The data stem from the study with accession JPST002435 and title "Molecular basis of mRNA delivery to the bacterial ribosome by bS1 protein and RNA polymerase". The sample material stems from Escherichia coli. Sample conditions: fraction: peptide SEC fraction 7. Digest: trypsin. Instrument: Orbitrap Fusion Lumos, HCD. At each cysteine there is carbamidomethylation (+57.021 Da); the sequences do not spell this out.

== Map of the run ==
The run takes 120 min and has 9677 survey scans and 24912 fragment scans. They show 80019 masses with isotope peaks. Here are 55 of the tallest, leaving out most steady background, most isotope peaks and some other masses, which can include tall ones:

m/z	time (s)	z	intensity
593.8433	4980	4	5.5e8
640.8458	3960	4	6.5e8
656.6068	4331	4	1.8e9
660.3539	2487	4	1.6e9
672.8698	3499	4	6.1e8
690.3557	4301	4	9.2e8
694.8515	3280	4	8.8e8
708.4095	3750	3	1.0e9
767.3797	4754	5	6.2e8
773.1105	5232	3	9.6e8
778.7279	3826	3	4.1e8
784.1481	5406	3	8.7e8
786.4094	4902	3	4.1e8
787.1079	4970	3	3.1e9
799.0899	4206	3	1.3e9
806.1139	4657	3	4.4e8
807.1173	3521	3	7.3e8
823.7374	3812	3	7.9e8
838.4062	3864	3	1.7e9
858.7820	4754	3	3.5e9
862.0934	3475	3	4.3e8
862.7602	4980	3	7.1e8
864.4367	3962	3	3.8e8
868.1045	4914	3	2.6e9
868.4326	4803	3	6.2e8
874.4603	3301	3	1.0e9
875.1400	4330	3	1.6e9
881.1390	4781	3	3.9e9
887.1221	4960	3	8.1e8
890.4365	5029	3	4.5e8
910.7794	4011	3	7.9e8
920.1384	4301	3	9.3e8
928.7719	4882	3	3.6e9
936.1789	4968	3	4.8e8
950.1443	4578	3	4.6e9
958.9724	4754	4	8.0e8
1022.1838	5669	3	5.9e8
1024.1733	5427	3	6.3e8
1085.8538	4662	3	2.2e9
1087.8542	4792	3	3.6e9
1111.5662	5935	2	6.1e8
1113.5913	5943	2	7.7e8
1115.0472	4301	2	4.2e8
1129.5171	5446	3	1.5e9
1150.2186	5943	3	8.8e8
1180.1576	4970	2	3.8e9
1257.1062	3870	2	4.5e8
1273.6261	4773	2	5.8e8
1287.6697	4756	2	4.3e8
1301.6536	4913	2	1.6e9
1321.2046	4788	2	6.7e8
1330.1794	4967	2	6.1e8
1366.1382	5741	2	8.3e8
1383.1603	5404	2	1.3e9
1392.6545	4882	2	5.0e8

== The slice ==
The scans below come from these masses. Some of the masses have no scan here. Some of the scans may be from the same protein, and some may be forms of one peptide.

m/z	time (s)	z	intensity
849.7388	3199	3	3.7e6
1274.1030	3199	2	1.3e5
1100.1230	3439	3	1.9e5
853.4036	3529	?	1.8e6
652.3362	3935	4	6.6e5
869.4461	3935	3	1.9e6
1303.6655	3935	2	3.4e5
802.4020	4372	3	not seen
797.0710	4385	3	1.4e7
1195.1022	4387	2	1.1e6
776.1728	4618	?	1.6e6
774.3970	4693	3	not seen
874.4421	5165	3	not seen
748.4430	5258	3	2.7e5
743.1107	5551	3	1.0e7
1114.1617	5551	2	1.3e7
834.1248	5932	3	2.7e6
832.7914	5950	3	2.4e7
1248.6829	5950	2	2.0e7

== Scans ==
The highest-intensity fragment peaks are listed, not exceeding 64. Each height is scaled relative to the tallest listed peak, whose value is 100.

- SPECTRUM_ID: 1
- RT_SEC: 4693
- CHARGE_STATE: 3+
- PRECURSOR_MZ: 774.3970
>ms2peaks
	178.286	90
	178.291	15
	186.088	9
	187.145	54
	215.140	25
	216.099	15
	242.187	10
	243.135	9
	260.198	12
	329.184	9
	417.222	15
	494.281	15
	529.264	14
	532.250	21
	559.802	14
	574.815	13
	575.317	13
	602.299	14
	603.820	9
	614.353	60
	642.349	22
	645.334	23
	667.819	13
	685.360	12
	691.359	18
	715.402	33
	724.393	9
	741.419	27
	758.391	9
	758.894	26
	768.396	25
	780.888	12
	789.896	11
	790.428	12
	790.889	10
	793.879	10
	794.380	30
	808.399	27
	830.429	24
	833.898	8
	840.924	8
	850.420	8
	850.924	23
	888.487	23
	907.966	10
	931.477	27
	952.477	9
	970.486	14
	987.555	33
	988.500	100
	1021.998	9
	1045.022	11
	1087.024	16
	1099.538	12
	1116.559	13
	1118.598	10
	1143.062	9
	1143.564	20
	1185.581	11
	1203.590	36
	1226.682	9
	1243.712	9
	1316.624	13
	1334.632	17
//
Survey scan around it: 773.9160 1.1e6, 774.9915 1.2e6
Candidates:
1. TLNAEIVFVMSQGTDTPEQLK (99%)
Source protein: Phosphate acetyltransferase (pta, P0A9M8)
Fragment assignments: 988.50 (y9+) | 614.35 (y5+) | 187.15 (a2+) | 1203.59 (y11+) | 987.56 (b9+) | 715.40 (y6+) | 931.48 (y8+) | 741.42 (b7+) | 215.14 (b2+) | 768.40 (precursor-H2O+++) | 830.43 (y7+) | 888.49 (b8+) | 642.35 (b6+) | 1334.63 (y12+) | 216.10 (int(SQ)) | 529.26 (b5+) | 970.49 (y9-H2O+) | 602.30 (y11++) | 1116.56 (y10+) | 1316.62 (y12-H2O+) | 667.82 (y12++) | 1099.54 (y10-NH3+) | 260.20 (y2+) | 1045.02 (y19-H2O++) | 1185.58 (y11-H2O+) | 242.19 (y2-H2O+) | 790.89 (y14++) | 1118.60 (b10+) | 952.48 (y17-H2O++) | 724.39 (b7-NH3+) | 243.14 (int(EI)) | 329.18 (b3+) | 186.09 (int(NA))

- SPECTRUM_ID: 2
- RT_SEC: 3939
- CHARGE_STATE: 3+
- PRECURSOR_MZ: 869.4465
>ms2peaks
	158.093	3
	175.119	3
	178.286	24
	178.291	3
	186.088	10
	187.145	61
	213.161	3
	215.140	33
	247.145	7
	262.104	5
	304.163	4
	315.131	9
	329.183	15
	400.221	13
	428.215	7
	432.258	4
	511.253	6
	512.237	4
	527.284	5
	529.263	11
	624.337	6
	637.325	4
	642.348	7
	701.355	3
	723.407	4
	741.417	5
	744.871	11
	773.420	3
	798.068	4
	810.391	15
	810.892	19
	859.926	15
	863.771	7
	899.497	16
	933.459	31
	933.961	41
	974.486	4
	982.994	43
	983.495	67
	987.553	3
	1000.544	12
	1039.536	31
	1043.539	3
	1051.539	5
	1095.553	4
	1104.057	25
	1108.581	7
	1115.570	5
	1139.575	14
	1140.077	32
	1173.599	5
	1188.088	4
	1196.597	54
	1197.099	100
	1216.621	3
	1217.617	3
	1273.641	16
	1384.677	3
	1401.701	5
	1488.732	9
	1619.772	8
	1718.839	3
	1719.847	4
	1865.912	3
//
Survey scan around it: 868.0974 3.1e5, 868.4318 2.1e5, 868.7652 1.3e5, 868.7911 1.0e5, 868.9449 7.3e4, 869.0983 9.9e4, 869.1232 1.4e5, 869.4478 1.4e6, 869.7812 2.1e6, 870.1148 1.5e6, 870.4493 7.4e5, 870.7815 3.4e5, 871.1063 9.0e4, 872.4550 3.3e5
Against scan 1, the neutral mass is about 285.15 Da heavier. Shared peaks include scan 1's b2+, b3+, b5+, b6+, b7+ and b9+. Moved by the same mass: scan 1's y5+ to 899.50 (y7+ here), y6+ to 1000.54 (y8+ here), y7+ to 1115.57 (y9+ here), y8+ to 1216.62 (y10+ here), y9+ to 1273.64 (y11+ here).
Candidates:
1. TLNAEIVFVMSQGTDTPEQLKER (99%)
Source protein: Phosphate acetyltransferase (pta, P0A9M8)
Fragment assignments: 1197.10 (y21++ 13C) | 983.50 (y17++ 13C) | 187.15 (a2+) | 1196.60 (y21++) | 982.99 (y17++) | 933.96 (y16++ 13C) | 215.14 (b2+) | 1140.08 (y20++ 13C) | 1039.54 (y18++) | 933.46 (y16++) | 1104.06 (y19++) | 810.89 (y14++ 13C) | 1273.64 (y11+) | 899.50 (y7+) | 859.93 (y15++) | 329.18 (b3+) | 810.39 (y14++) | 1139.58 (y20++) | 400.22 (b4+) | 1000.54 (y8+) | 529.26 (b5+) | 744.87 (y13++) | 186.09 (int(NA)) | 1488.73 (y13+) | 315.13 (int(NAE)) | 1619.77 (y14+) | 642.35 (b6+) | 428.22 (int(LNAE)) | 247.15 (int(VF)) | 863.77 (precursor-NH3+++) | 511.25 (b5-H2O+) | 624.34 (b6-H2O+) | 1401.70 (y12+) | 741.42 (b7+) | 1115.57 (y9+) | 974.49 (y17-NH3++) | 432.26 (y3+) | 637.33 (y11++) | 798.07 (y21+++) | 723.41 (b7-H2O+) | 512.24 (b5-NH3+) | 1188.09 (y21-NH3++) | 304.16 (y2+) | 1719.85 (y15+ 13C) | 1095.55 (y19-NH3++) | 1384.68 (y12-NH3+) | 1217.62 (y10+ 13C) | 175.12 (y1+) | 1216.62 (y10+) | 701.36 (y12++) | 1865.91 (y16+) | 1718.84 (y15+) | 987.55 (b9+) | 213.16 (int(IV)) | 158.09 (y1-NH3+)

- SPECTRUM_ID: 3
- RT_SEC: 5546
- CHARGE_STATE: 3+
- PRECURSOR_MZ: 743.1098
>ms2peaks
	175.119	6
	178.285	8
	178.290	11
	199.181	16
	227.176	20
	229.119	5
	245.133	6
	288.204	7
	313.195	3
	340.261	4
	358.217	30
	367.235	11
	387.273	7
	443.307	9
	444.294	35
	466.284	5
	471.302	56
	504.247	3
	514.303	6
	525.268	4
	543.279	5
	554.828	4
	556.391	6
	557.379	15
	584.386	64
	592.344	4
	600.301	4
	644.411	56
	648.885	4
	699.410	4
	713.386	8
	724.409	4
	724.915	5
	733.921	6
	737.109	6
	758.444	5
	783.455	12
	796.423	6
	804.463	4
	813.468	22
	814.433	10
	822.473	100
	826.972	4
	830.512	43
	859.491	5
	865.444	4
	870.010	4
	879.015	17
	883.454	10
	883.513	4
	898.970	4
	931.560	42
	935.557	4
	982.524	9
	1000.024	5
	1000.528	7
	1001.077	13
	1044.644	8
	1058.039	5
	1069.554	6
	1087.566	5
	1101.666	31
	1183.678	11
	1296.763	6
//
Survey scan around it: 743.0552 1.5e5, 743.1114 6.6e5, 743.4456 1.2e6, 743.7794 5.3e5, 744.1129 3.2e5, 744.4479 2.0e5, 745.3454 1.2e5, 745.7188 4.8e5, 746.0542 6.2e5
Candidates:
1. IIMLIPTGTSVGLTSVSLGVIR (99%)
Source protein: Phosphate acetyltransferase (pta, P0A9M8)
Fragment assignments: 822.47 (y17++) | 584.39 (b5+) | 644.41 (y6+) | 471.30 (b4+) | 830.51 (y8+) | 931.56 (y9+) | 444.29 (y4+) | 1101.67 (y11+) | 358.22 (b3+) | 227.18 (b2+) | 879.02 (y18++) | 199.18 (a2+) | 557.38 (y5+) | 1001.08 (y20++) | 1183.68 (b12+) | 443.31 (a4+) | 1044.64 (y10+) | 387.27 (y3+) | 288.20 (y2+) | 175.12 (y1+) | 245.13 (int(IM)) | 556.39 (a5+) | 1296.76 (b13+) | 737.11 (precursor-H2O+++) | 466.28 (y9++) | 543.28 (int(PTGTSV)) | 935.56 (y19++) | 870.01 (y18-H2O++)

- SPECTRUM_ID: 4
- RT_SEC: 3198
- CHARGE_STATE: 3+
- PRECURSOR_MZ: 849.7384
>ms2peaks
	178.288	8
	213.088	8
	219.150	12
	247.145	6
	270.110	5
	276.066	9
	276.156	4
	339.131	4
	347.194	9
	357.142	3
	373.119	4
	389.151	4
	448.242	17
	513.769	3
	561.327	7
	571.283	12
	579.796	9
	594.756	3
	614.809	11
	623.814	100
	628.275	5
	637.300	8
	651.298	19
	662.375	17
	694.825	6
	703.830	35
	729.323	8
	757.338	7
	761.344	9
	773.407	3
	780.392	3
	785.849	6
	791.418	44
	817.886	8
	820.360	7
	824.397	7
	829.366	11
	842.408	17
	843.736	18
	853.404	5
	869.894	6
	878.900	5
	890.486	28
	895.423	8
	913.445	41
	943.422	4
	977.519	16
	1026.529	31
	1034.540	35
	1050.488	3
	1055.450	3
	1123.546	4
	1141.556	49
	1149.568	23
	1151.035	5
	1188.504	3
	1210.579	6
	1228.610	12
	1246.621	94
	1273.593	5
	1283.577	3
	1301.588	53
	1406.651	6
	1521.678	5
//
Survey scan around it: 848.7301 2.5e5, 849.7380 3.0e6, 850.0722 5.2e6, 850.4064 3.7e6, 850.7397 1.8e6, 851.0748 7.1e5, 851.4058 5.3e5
Candidates:
1. FVDEHTLALDCPDGSVETLTAEK (99%)
Source protein: Soluble pyridine nucleotide transhydrogenase (sthA, Q8X727)
Fragment assignments: 623.81 (y12++) | 1246.62 (y12+) | 1301.59 (b11+) | 1141.56 (b10+) | 791.42 (y7+) | 913.45 (b8+) | 1034.54 (y10+) | 703.83 (y13++) | 1026.53 (b9+) | 890.49 (y8+) | 1149.57 (y11+) | 651.30 (b11++) | 843.74 (precursor-H2O+++) | 662.38 (y6+) | 448.24 (y4+) | 842.41 (b7+) | 977.52 (y9+) | 571.28 (b10++) | 1228.61 (y12-H2O+) | 219.15 (a2+) | 614.81 (y12-H2O++) | 829.37 (b15++) | 347.19 (y3+) | 276.07 (int(DC)) | 761.34 (y14++) | 729.32 (b6+) | 213.09 (int(PD)) | 817.89 (y15++) | 561.33 (y5+) | 820.36 (b15-H2O++) | 824.40 (b7-H2O+) | 757.34 (b13++) | 869.89 (b16-H2O++) | 247.15 (b2+) | 694.83 (y13-H2O++) | 785.85 (b14++) | 1406.65 (y13+) | 270.11 (int(PDG)) | 1273.59 (a11+) | 1521.68 (y14+) | 853.40 (y16++) | 878.90 (b16++) | 1151.04 (y21++) | 628.28 (b5+) | 1123.55 (b10-H2O+) | 276.16 (y2+) | 389.15 (int(LDC)) | 943.42 (b17++) | 373.12 (int(DCP)) | 513.77 (b9++) | 357.14 (int(PDGS)) | 773.41 (y7-H2O+) | 1050.49 (b19++) | 1283.58 (b11-H2O+)

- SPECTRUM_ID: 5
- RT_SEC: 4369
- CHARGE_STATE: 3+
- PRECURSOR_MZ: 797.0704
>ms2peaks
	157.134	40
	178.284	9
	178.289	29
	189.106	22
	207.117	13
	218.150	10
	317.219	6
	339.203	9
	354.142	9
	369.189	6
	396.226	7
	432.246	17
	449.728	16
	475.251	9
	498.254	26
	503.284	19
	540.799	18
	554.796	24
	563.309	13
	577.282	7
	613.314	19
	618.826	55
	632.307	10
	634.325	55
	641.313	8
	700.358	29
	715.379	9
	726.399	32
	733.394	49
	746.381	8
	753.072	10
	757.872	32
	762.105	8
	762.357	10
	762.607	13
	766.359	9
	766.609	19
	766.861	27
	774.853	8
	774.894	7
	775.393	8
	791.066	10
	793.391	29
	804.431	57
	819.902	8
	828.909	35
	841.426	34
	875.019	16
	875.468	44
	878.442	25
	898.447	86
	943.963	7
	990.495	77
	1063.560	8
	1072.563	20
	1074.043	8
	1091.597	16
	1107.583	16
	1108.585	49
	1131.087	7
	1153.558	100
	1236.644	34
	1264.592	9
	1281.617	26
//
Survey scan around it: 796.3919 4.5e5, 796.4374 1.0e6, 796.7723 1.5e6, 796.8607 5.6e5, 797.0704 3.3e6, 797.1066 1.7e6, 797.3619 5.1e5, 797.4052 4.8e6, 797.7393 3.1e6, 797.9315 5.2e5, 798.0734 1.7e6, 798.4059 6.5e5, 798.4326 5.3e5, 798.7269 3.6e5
Candidates:
1. RPDLMIDGPLQYDAAVMADVAK (98%)
Source protein: Phosphate acetyltransferase (pta, P0A9M8)
Fragment assignments: 1153.56 (y11+) | 898.45 (b8+) | 990.50 (y10+) | 804.43 (y8+) | 634.33 (y6+) | 618.83 (b11++) | 733.39 (y7+) | 1108.59 (b10+) | 875.47 (y9+) | 828.91 (b15++) | 841.43 (b7+) | 1236.64 (b11+) | 726.40 (b6+) | 757.87 (b13++) | 793.39 (b14++) | 700.36 (b12++) | 1281.62 (y12+) | 498.25 (b9++) | 878.44 (b16++) | 554.80 (b10++) | 613.31 (b5+) | 503.28 (y5+) | 432.25 (y4+) | 449.73 (b8++) | 791.07 (precursor-H2O+++) | 218.15 (y2+) | 632.31 (y12-H2O++) | 339.20 (int(PLQ)) | 715.38 (y7-H2O+) | 1264.59 (y12-NH3+) | 775.39 (y15++ 13C) | 819.90 (b15-H2O++) | 746.38 (y14++) | 641.31 (y12++) | 774.89 (y15++) | 943.96 (b17++) | 396.23 (int(GPLQ)) | 577.28 (y11++) | 317.22 (y3+) | 369.19 (b3+)

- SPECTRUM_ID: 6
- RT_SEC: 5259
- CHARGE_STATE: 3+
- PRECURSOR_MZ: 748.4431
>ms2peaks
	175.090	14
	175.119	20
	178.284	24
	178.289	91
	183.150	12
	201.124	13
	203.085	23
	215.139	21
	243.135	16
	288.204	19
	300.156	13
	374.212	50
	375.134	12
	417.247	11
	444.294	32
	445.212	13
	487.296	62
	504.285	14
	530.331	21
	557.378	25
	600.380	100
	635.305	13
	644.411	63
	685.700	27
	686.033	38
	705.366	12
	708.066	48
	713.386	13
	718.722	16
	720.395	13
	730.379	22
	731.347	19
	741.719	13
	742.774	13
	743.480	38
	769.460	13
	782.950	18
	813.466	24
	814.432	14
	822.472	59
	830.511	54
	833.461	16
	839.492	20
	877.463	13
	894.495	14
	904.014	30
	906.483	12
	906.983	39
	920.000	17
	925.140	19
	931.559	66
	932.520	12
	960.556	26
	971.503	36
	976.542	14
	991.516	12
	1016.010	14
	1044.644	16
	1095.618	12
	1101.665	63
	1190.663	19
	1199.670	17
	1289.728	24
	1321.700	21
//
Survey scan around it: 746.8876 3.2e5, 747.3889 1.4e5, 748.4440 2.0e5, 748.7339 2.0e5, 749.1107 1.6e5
Relative to scan 3, the neutral mass is about 16.00 Da heavier. Recurring here: scan 3's y4+, y5+, y6+, y8+, y9+, y10+, y11+ and y17++. Shifted by that mass: scan 3's b3+ to 374.21, b4+ to 487.30, b5+ to 600.38, b12+ to 1199.67.
Candidates:
1. IIM(+15.99)LIPTGTSVGLTSVSLGVIR (99%)
Source protein: Phosphate acetyltransferase (pta, P0A9M8)
Fragment assignments: 600.38 (b5+) | 931.56 (y9+) | 644.41 (y6+) | 1101.67 (y11+) | 487.30 (b4+) | 822.47 (y17++) | 830.51 (y8+) | 374.21 (b3+) | 743.48 (y7+) | 444.29 (y4+) | 557.38 (y5+) | 813.47 (y17-H2O++) | 215.14 (int(LT)) | 175.12 (y1+) | 288.20 (y2+) | 1199.67 (b12+) | 1044.64 (y10+) | 201.12 (int(SL))

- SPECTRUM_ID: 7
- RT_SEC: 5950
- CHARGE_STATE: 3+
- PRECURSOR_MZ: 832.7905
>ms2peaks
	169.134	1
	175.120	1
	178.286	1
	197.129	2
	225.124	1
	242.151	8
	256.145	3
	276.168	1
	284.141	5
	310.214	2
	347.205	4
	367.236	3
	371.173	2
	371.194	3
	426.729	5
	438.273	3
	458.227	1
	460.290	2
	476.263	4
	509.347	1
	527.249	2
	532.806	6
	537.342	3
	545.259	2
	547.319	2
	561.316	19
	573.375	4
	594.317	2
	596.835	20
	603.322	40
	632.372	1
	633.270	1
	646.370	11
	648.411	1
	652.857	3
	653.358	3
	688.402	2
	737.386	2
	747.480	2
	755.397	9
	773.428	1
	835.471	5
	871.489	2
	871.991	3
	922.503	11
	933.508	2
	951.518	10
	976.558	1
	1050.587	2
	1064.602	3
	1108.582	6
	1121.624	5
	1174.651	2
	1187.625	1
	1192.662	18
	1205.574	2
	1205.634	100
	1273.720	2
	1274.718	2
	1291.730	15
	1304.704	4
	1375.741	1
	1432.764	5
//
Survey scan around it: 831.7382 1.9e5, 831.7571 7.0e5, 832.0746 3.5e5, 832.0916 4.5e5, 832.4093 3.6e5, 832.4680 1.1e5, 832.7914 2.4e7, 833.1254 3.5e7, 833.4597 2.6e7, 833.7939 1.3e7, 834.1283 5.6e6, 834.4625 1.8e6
Candidates:
1. LQESSPLPVLGAVPWSFDLIATR (99%)
Source protein: Phosphate acetyltransferase (pta, P0A9M8)
Fragment assignments: 1205.63 (y10+) | 603.32 (y10++) | 1192.66 (b12+) | 1291.73 (b13+) | 922.50 (y8+) | 951.52 (b9+) | 755.40 (b7+) | 242.15 (b2+) | 1108.58 (y9+) | 1432.76 (y13+) | 835.47 (y7+) | 284.14 (int(PW)) | 1121.62 (b11+) | 347.21 (y3+) | 573.38 (y5+) | 1304.70 (y11+) | 1064.60 (b10+) | 537.34 (int(PVLGAV)) | 653.36 (y11++ 13C) | 652.86 (y11++) | 871.99 (y16++ 13C) | 256.15 (int(PW-CO)) | 438.27 (int(PVLGA)) | 371.19 (b3+) | 367.24 (int(PVLG)) | 688.40 (y6+) | 545.26 (b5+) | 871.49 (y16++) | 371.17 (int(PWS)) | 460.29 (y4+) | 737.39 (b7-H2O+) | 594.32 (y10-H2O++) | 1274.72 (b13-H2O+ 13C) | 197.13 (int(PV)) | 527.25 (b5-H2O+) | 1174.65 (b12-H2O+) | 1273.72 (b13-H2O+) | 933.51 (b9-H2O+) | 310.21 (int(LPV)) | 1375.74 (y12+) | 276.17 (y2+) | 1187.63 (y10-H2O+) | 169.13 (int(PV-CO)) | 633.27 (int(PWSFD)) | 225.12 (b2-NH3+) | 976.56 (y18++) | 175.12 (y1+) | 773.43 (y14++) | 458.23 (b4+)

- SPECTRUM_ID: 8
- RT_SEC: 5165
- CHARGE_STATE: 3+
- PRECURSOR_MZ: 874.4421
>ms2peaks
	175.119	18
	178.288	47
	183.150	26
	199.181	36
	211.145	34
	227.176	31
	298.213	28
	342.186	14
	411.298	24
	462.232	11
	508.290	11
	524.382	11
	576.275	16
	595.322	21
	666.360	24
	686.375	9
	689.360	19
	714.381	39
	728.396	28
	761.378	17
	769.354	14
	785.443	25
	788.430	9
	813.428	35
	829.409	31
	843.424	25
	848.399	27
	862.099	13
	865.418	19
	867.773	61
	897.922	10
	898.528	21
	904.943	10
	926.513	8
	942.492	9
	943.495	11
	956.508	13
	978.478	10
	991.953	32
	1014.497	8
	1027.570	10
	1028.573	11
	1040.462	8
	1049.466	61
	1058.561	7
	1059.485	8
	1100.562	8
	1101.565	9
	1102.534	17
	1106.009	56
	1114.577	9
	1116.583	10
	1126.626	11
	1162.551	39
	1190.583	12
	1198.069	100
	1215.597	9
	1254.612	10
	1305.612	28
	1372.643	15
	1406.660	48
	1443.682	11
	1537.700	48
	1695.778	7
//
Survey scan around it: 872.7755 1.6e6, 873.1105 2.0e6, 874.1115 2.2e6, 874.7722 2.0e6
Candidates:
1. ILALIDGMVDHASDDELFASGYLR (99%)
Source protein: Uncharacterized protein YfcL (yfcL, P64541)
Fragment assignments: 1198.07 (y22++) | 1049.47 (y19++) | 1106.01 (y20++) | 1162.55 (y21++) | 199.18 (a2+) | 813.43 (y7+) | 991.95 (y18++) | 227.18 (b2+) | 298.21 (b3+) | 848.40 (b16++) | 411.30 (b4+) | 666.36 (y6+) | 595.32 (y5+) | 175.12 (y1+) | 1372.64 (y12+) | 508.29 (y4+) | 1443.68 (y13+) | 524.38 (b5+) | 978.48 (b18++) | 904.94 (b17++) | 897.92 (y16++) | 1254.61 (y23++) | 1040.46 (y19-H2O++) | 926.51 (y8+)

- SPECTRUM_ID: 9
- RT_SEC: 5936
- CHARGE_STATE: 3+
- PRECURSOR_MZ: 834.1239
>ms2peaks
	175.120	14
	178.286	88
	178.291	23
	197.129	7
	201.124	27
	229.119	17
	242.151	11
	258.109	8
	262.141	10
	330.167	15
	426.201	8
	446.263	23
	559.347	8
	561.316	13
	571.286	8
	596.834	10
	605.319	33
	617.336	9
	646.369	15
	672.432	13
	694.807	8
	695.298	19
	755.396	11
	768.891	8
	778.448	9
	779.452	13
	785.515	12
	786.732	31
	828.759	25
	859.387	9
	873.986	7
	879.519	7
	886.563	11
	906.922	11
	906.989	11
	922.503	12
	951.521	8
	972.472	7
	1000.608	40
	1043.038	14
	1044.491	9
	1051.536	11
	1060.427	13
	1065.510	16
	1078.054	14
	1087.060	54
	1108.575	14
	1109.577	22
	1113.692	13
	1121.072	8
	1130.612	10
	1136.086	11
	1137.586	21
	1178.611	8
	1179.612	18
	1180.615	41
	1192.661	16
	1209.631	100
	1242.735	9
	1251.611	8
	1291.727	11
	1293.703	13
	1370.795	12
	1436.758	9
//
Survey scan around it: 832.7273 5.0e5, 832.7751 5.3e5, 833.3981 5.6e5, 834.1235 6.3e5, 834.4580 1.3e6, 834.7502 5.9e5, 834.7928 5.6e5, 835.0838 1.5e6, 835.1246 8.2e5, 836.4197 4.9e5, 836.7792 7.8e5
Candidates:
1. LQESSPLPVLGAVPW(+3.99)SFDLIATR (30%)
Source protein: Phosphate acetyltransferase (pta, P0A9M8), if the peptide is right
Fragment assignments: 1209.63 (y10+) | 605.32 (y10++) | 1192.66 (b12+) | 175.12 (y1+) | 922.50 (y8+) | 242.15 (b2+) | 755.40 (b7+) | 1291.73 (b13+) | 1436.76 (y13+) | 951.52 (b9+)

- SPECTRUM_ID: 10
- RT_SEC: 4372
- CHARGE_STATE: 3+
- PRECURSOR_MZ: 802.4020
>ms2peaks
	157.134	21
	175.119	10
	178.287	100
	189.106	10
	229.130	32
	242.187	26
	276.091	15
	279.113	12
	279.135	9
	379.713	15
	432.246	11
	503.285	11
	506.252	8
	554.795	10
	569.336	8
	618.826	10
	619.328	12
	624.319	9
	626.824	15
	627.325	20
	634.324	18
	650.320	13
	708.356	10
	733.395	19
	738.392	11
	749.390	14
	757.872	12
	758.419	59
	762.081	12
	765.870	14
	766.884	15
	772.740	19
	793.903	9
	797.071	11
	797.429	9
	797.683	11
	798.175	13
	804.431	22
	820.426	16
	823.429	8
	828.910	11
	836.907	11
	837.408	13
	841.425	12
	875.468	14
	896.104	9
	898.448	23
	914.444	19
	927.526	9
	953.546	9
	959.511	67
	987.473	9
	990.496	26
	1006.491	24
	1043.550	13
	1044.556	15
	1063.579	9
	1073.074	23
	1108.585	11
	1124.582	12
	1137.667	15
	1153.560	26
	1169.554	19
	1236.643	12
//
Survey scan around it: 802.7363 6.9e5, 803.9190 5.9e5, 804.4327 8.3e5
Candidates:
1. RPDLMIDGPLQYDAAVM(+15.99)ADVAK (50%)
2. RPDLM(+15.99)IDGPLQYDAAVMADVAK (50%)
The peaks do not settle the modification site.
Source protein: Phosphate acetyltransferase (pta, P0A9M8)
Fragment assignments (top candidate): 1006.49 (y10+) | 898.45 (b8+) | 1169.55 (y11+) | 820.43 (y8+) | 749.39 (y7+) | 650.32 (y6+) | 1236.64 (b11+) | 619.33 (b11++ 13C) | 841.43 (b7+) | 757.87 (b13++) | 1108.59 (b10+) | 828.91 (b15++) | 503.29 (y5+) | 432.25 (y4+) | 618.83 (b11++) | 554.80 (b10++) | 987.47 (b18++)

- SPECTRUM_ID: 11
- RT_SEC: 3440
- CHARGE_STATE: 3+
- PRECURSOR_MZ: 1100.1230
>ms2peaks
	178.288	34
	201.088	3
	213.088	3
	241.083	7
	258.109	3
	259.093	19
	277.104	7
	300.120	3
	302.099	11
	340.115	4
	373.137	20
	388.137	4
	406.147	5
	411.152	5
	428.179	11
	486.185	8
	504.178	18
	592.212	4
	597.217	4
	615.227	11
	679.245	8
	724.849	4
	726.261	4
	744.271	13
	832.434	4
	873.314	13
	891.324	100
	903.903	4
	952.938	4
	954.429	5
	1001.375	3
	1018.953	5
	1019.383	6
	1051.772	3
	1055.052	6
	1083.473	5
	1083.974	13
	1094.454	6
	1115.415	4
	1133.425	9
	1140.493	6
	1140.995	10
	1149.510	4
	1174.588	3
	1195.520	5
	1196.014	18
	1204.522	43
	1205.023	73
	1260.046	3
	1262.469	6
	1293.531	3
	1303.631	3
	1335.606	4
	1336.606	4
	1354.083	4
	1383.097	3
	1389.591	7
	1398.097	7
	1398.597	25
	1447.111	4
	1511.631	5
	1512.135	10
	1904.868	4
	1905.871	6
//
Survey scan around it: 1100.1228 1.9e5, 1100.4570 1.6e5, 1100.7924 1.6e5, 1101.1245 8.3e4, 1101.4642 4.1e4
Candidates:
1. DGEAMPIENHLQLNDETEENQPDSWEEE (75%)
Fragment assignments: 1205.02 (b21++ 13C) | 1204.52 (b21++) | 373.14 (b4+) | 259.09 (y2-H2O+) | 1196.01 (b21-NH3++) | 504.18 (b5+) | 428.18 (int(QPDS)) | 302.10 (b3+) | 1141.00 (b20++ 13C) | 1512.14 (b26++ 13C) | 1389.59 (y23-NH3++) | 277.10 (y2+) | 1398.10 (y23++) | 1094.45 (b10+) | 1262.47 (y10+) | 1140.49 (b20++) | 954.43 (b17++) | 1018.95 (b18++) | 406.15 (y3+) | 1083.47 (b19++) | 1195.52 (b21-H2O++) | 1511.63 (b26++) | 1336.61 (b12+ 13C) | 388.14 (y3-H2O+) | 1335.61 (b12+) | 1447.11 (b25++) | 903.90 (b16++) | 1115.42 (y9-H2O+) | 1354.08 (b24++) | 724.85 (b13++) | 258.11 (int(GEA)) | 213.09 (int(PD)) | 201.09 (int(EA)) | 1001.38 (y8-H2O+) | 300.12 (int(PDS))

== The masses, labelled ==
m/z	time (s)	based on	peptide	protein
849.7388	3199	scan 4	FVDEHTLALDCPDGSVETLTAEK	sthA
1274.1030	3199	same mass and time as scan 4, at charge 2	FVDEHTLALDCPDGSVETLTAEK	sthA
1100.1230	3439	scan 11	DGEAMPIENHLQLNDETEENQPDSWEEE (uncertain)	-
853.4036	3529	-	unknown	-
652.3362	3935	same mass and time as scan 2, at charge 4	TLNAEIVFVMSQGTDTPEQLKER	pta
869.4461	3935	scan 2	TLNAEIVFVMSQGTDTPEQLKER	pta
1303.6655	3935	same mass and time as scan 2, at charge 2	TLNAEIVFVMSQGTDTPEQLKER	pta
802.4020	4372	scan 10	RPDLMIDGPLQYDAAVM(+15.99)ADVAK (site uncertain)	pta
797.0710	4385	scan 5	RPDLMIDGPLQYDAAVMADVAK	pta
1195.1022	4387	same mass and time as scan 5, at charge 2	RPDLMIDGPLQYDAAVMADVAK	pta
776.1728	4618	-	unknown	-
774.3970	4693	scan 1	TLNAEIVFVMSQGTDTPEQLK	pta
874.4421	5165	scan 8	ILALIDGMVDHASDDELFASGYLR	yfcL
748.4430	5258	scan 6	IIM(+15.99)LIPTGTSVGLTSVSLGVIR	pta
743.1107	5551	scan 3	IIMLIPTGTSVGLTSVSLGVIR	pta
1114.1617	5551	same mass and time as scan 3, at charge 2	IIMLIPTGTSVGLTSVSLGVIR	pta
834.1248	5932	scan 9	LQESSPLPVLGAVPW(+3.99)SFDLIATR (only a guess)	pta, if the peptide is right
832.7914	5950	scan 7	LQESSPLPVLGAVPWSFDLIATR	pta
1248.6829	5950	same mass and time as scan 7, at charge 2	LQESSPLPVLGAVPWSFDLIATR	pta

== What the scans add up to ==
- Scans 1, 2, 3, 5, 6, 7 and 10: 5 peptides of Phosphate acetyltransferase (pta, P0A9M8). These scans cover residues 4-25, 129-151, 209-231 and 616-637 of its 714 residues. Scan 9 may belong here too.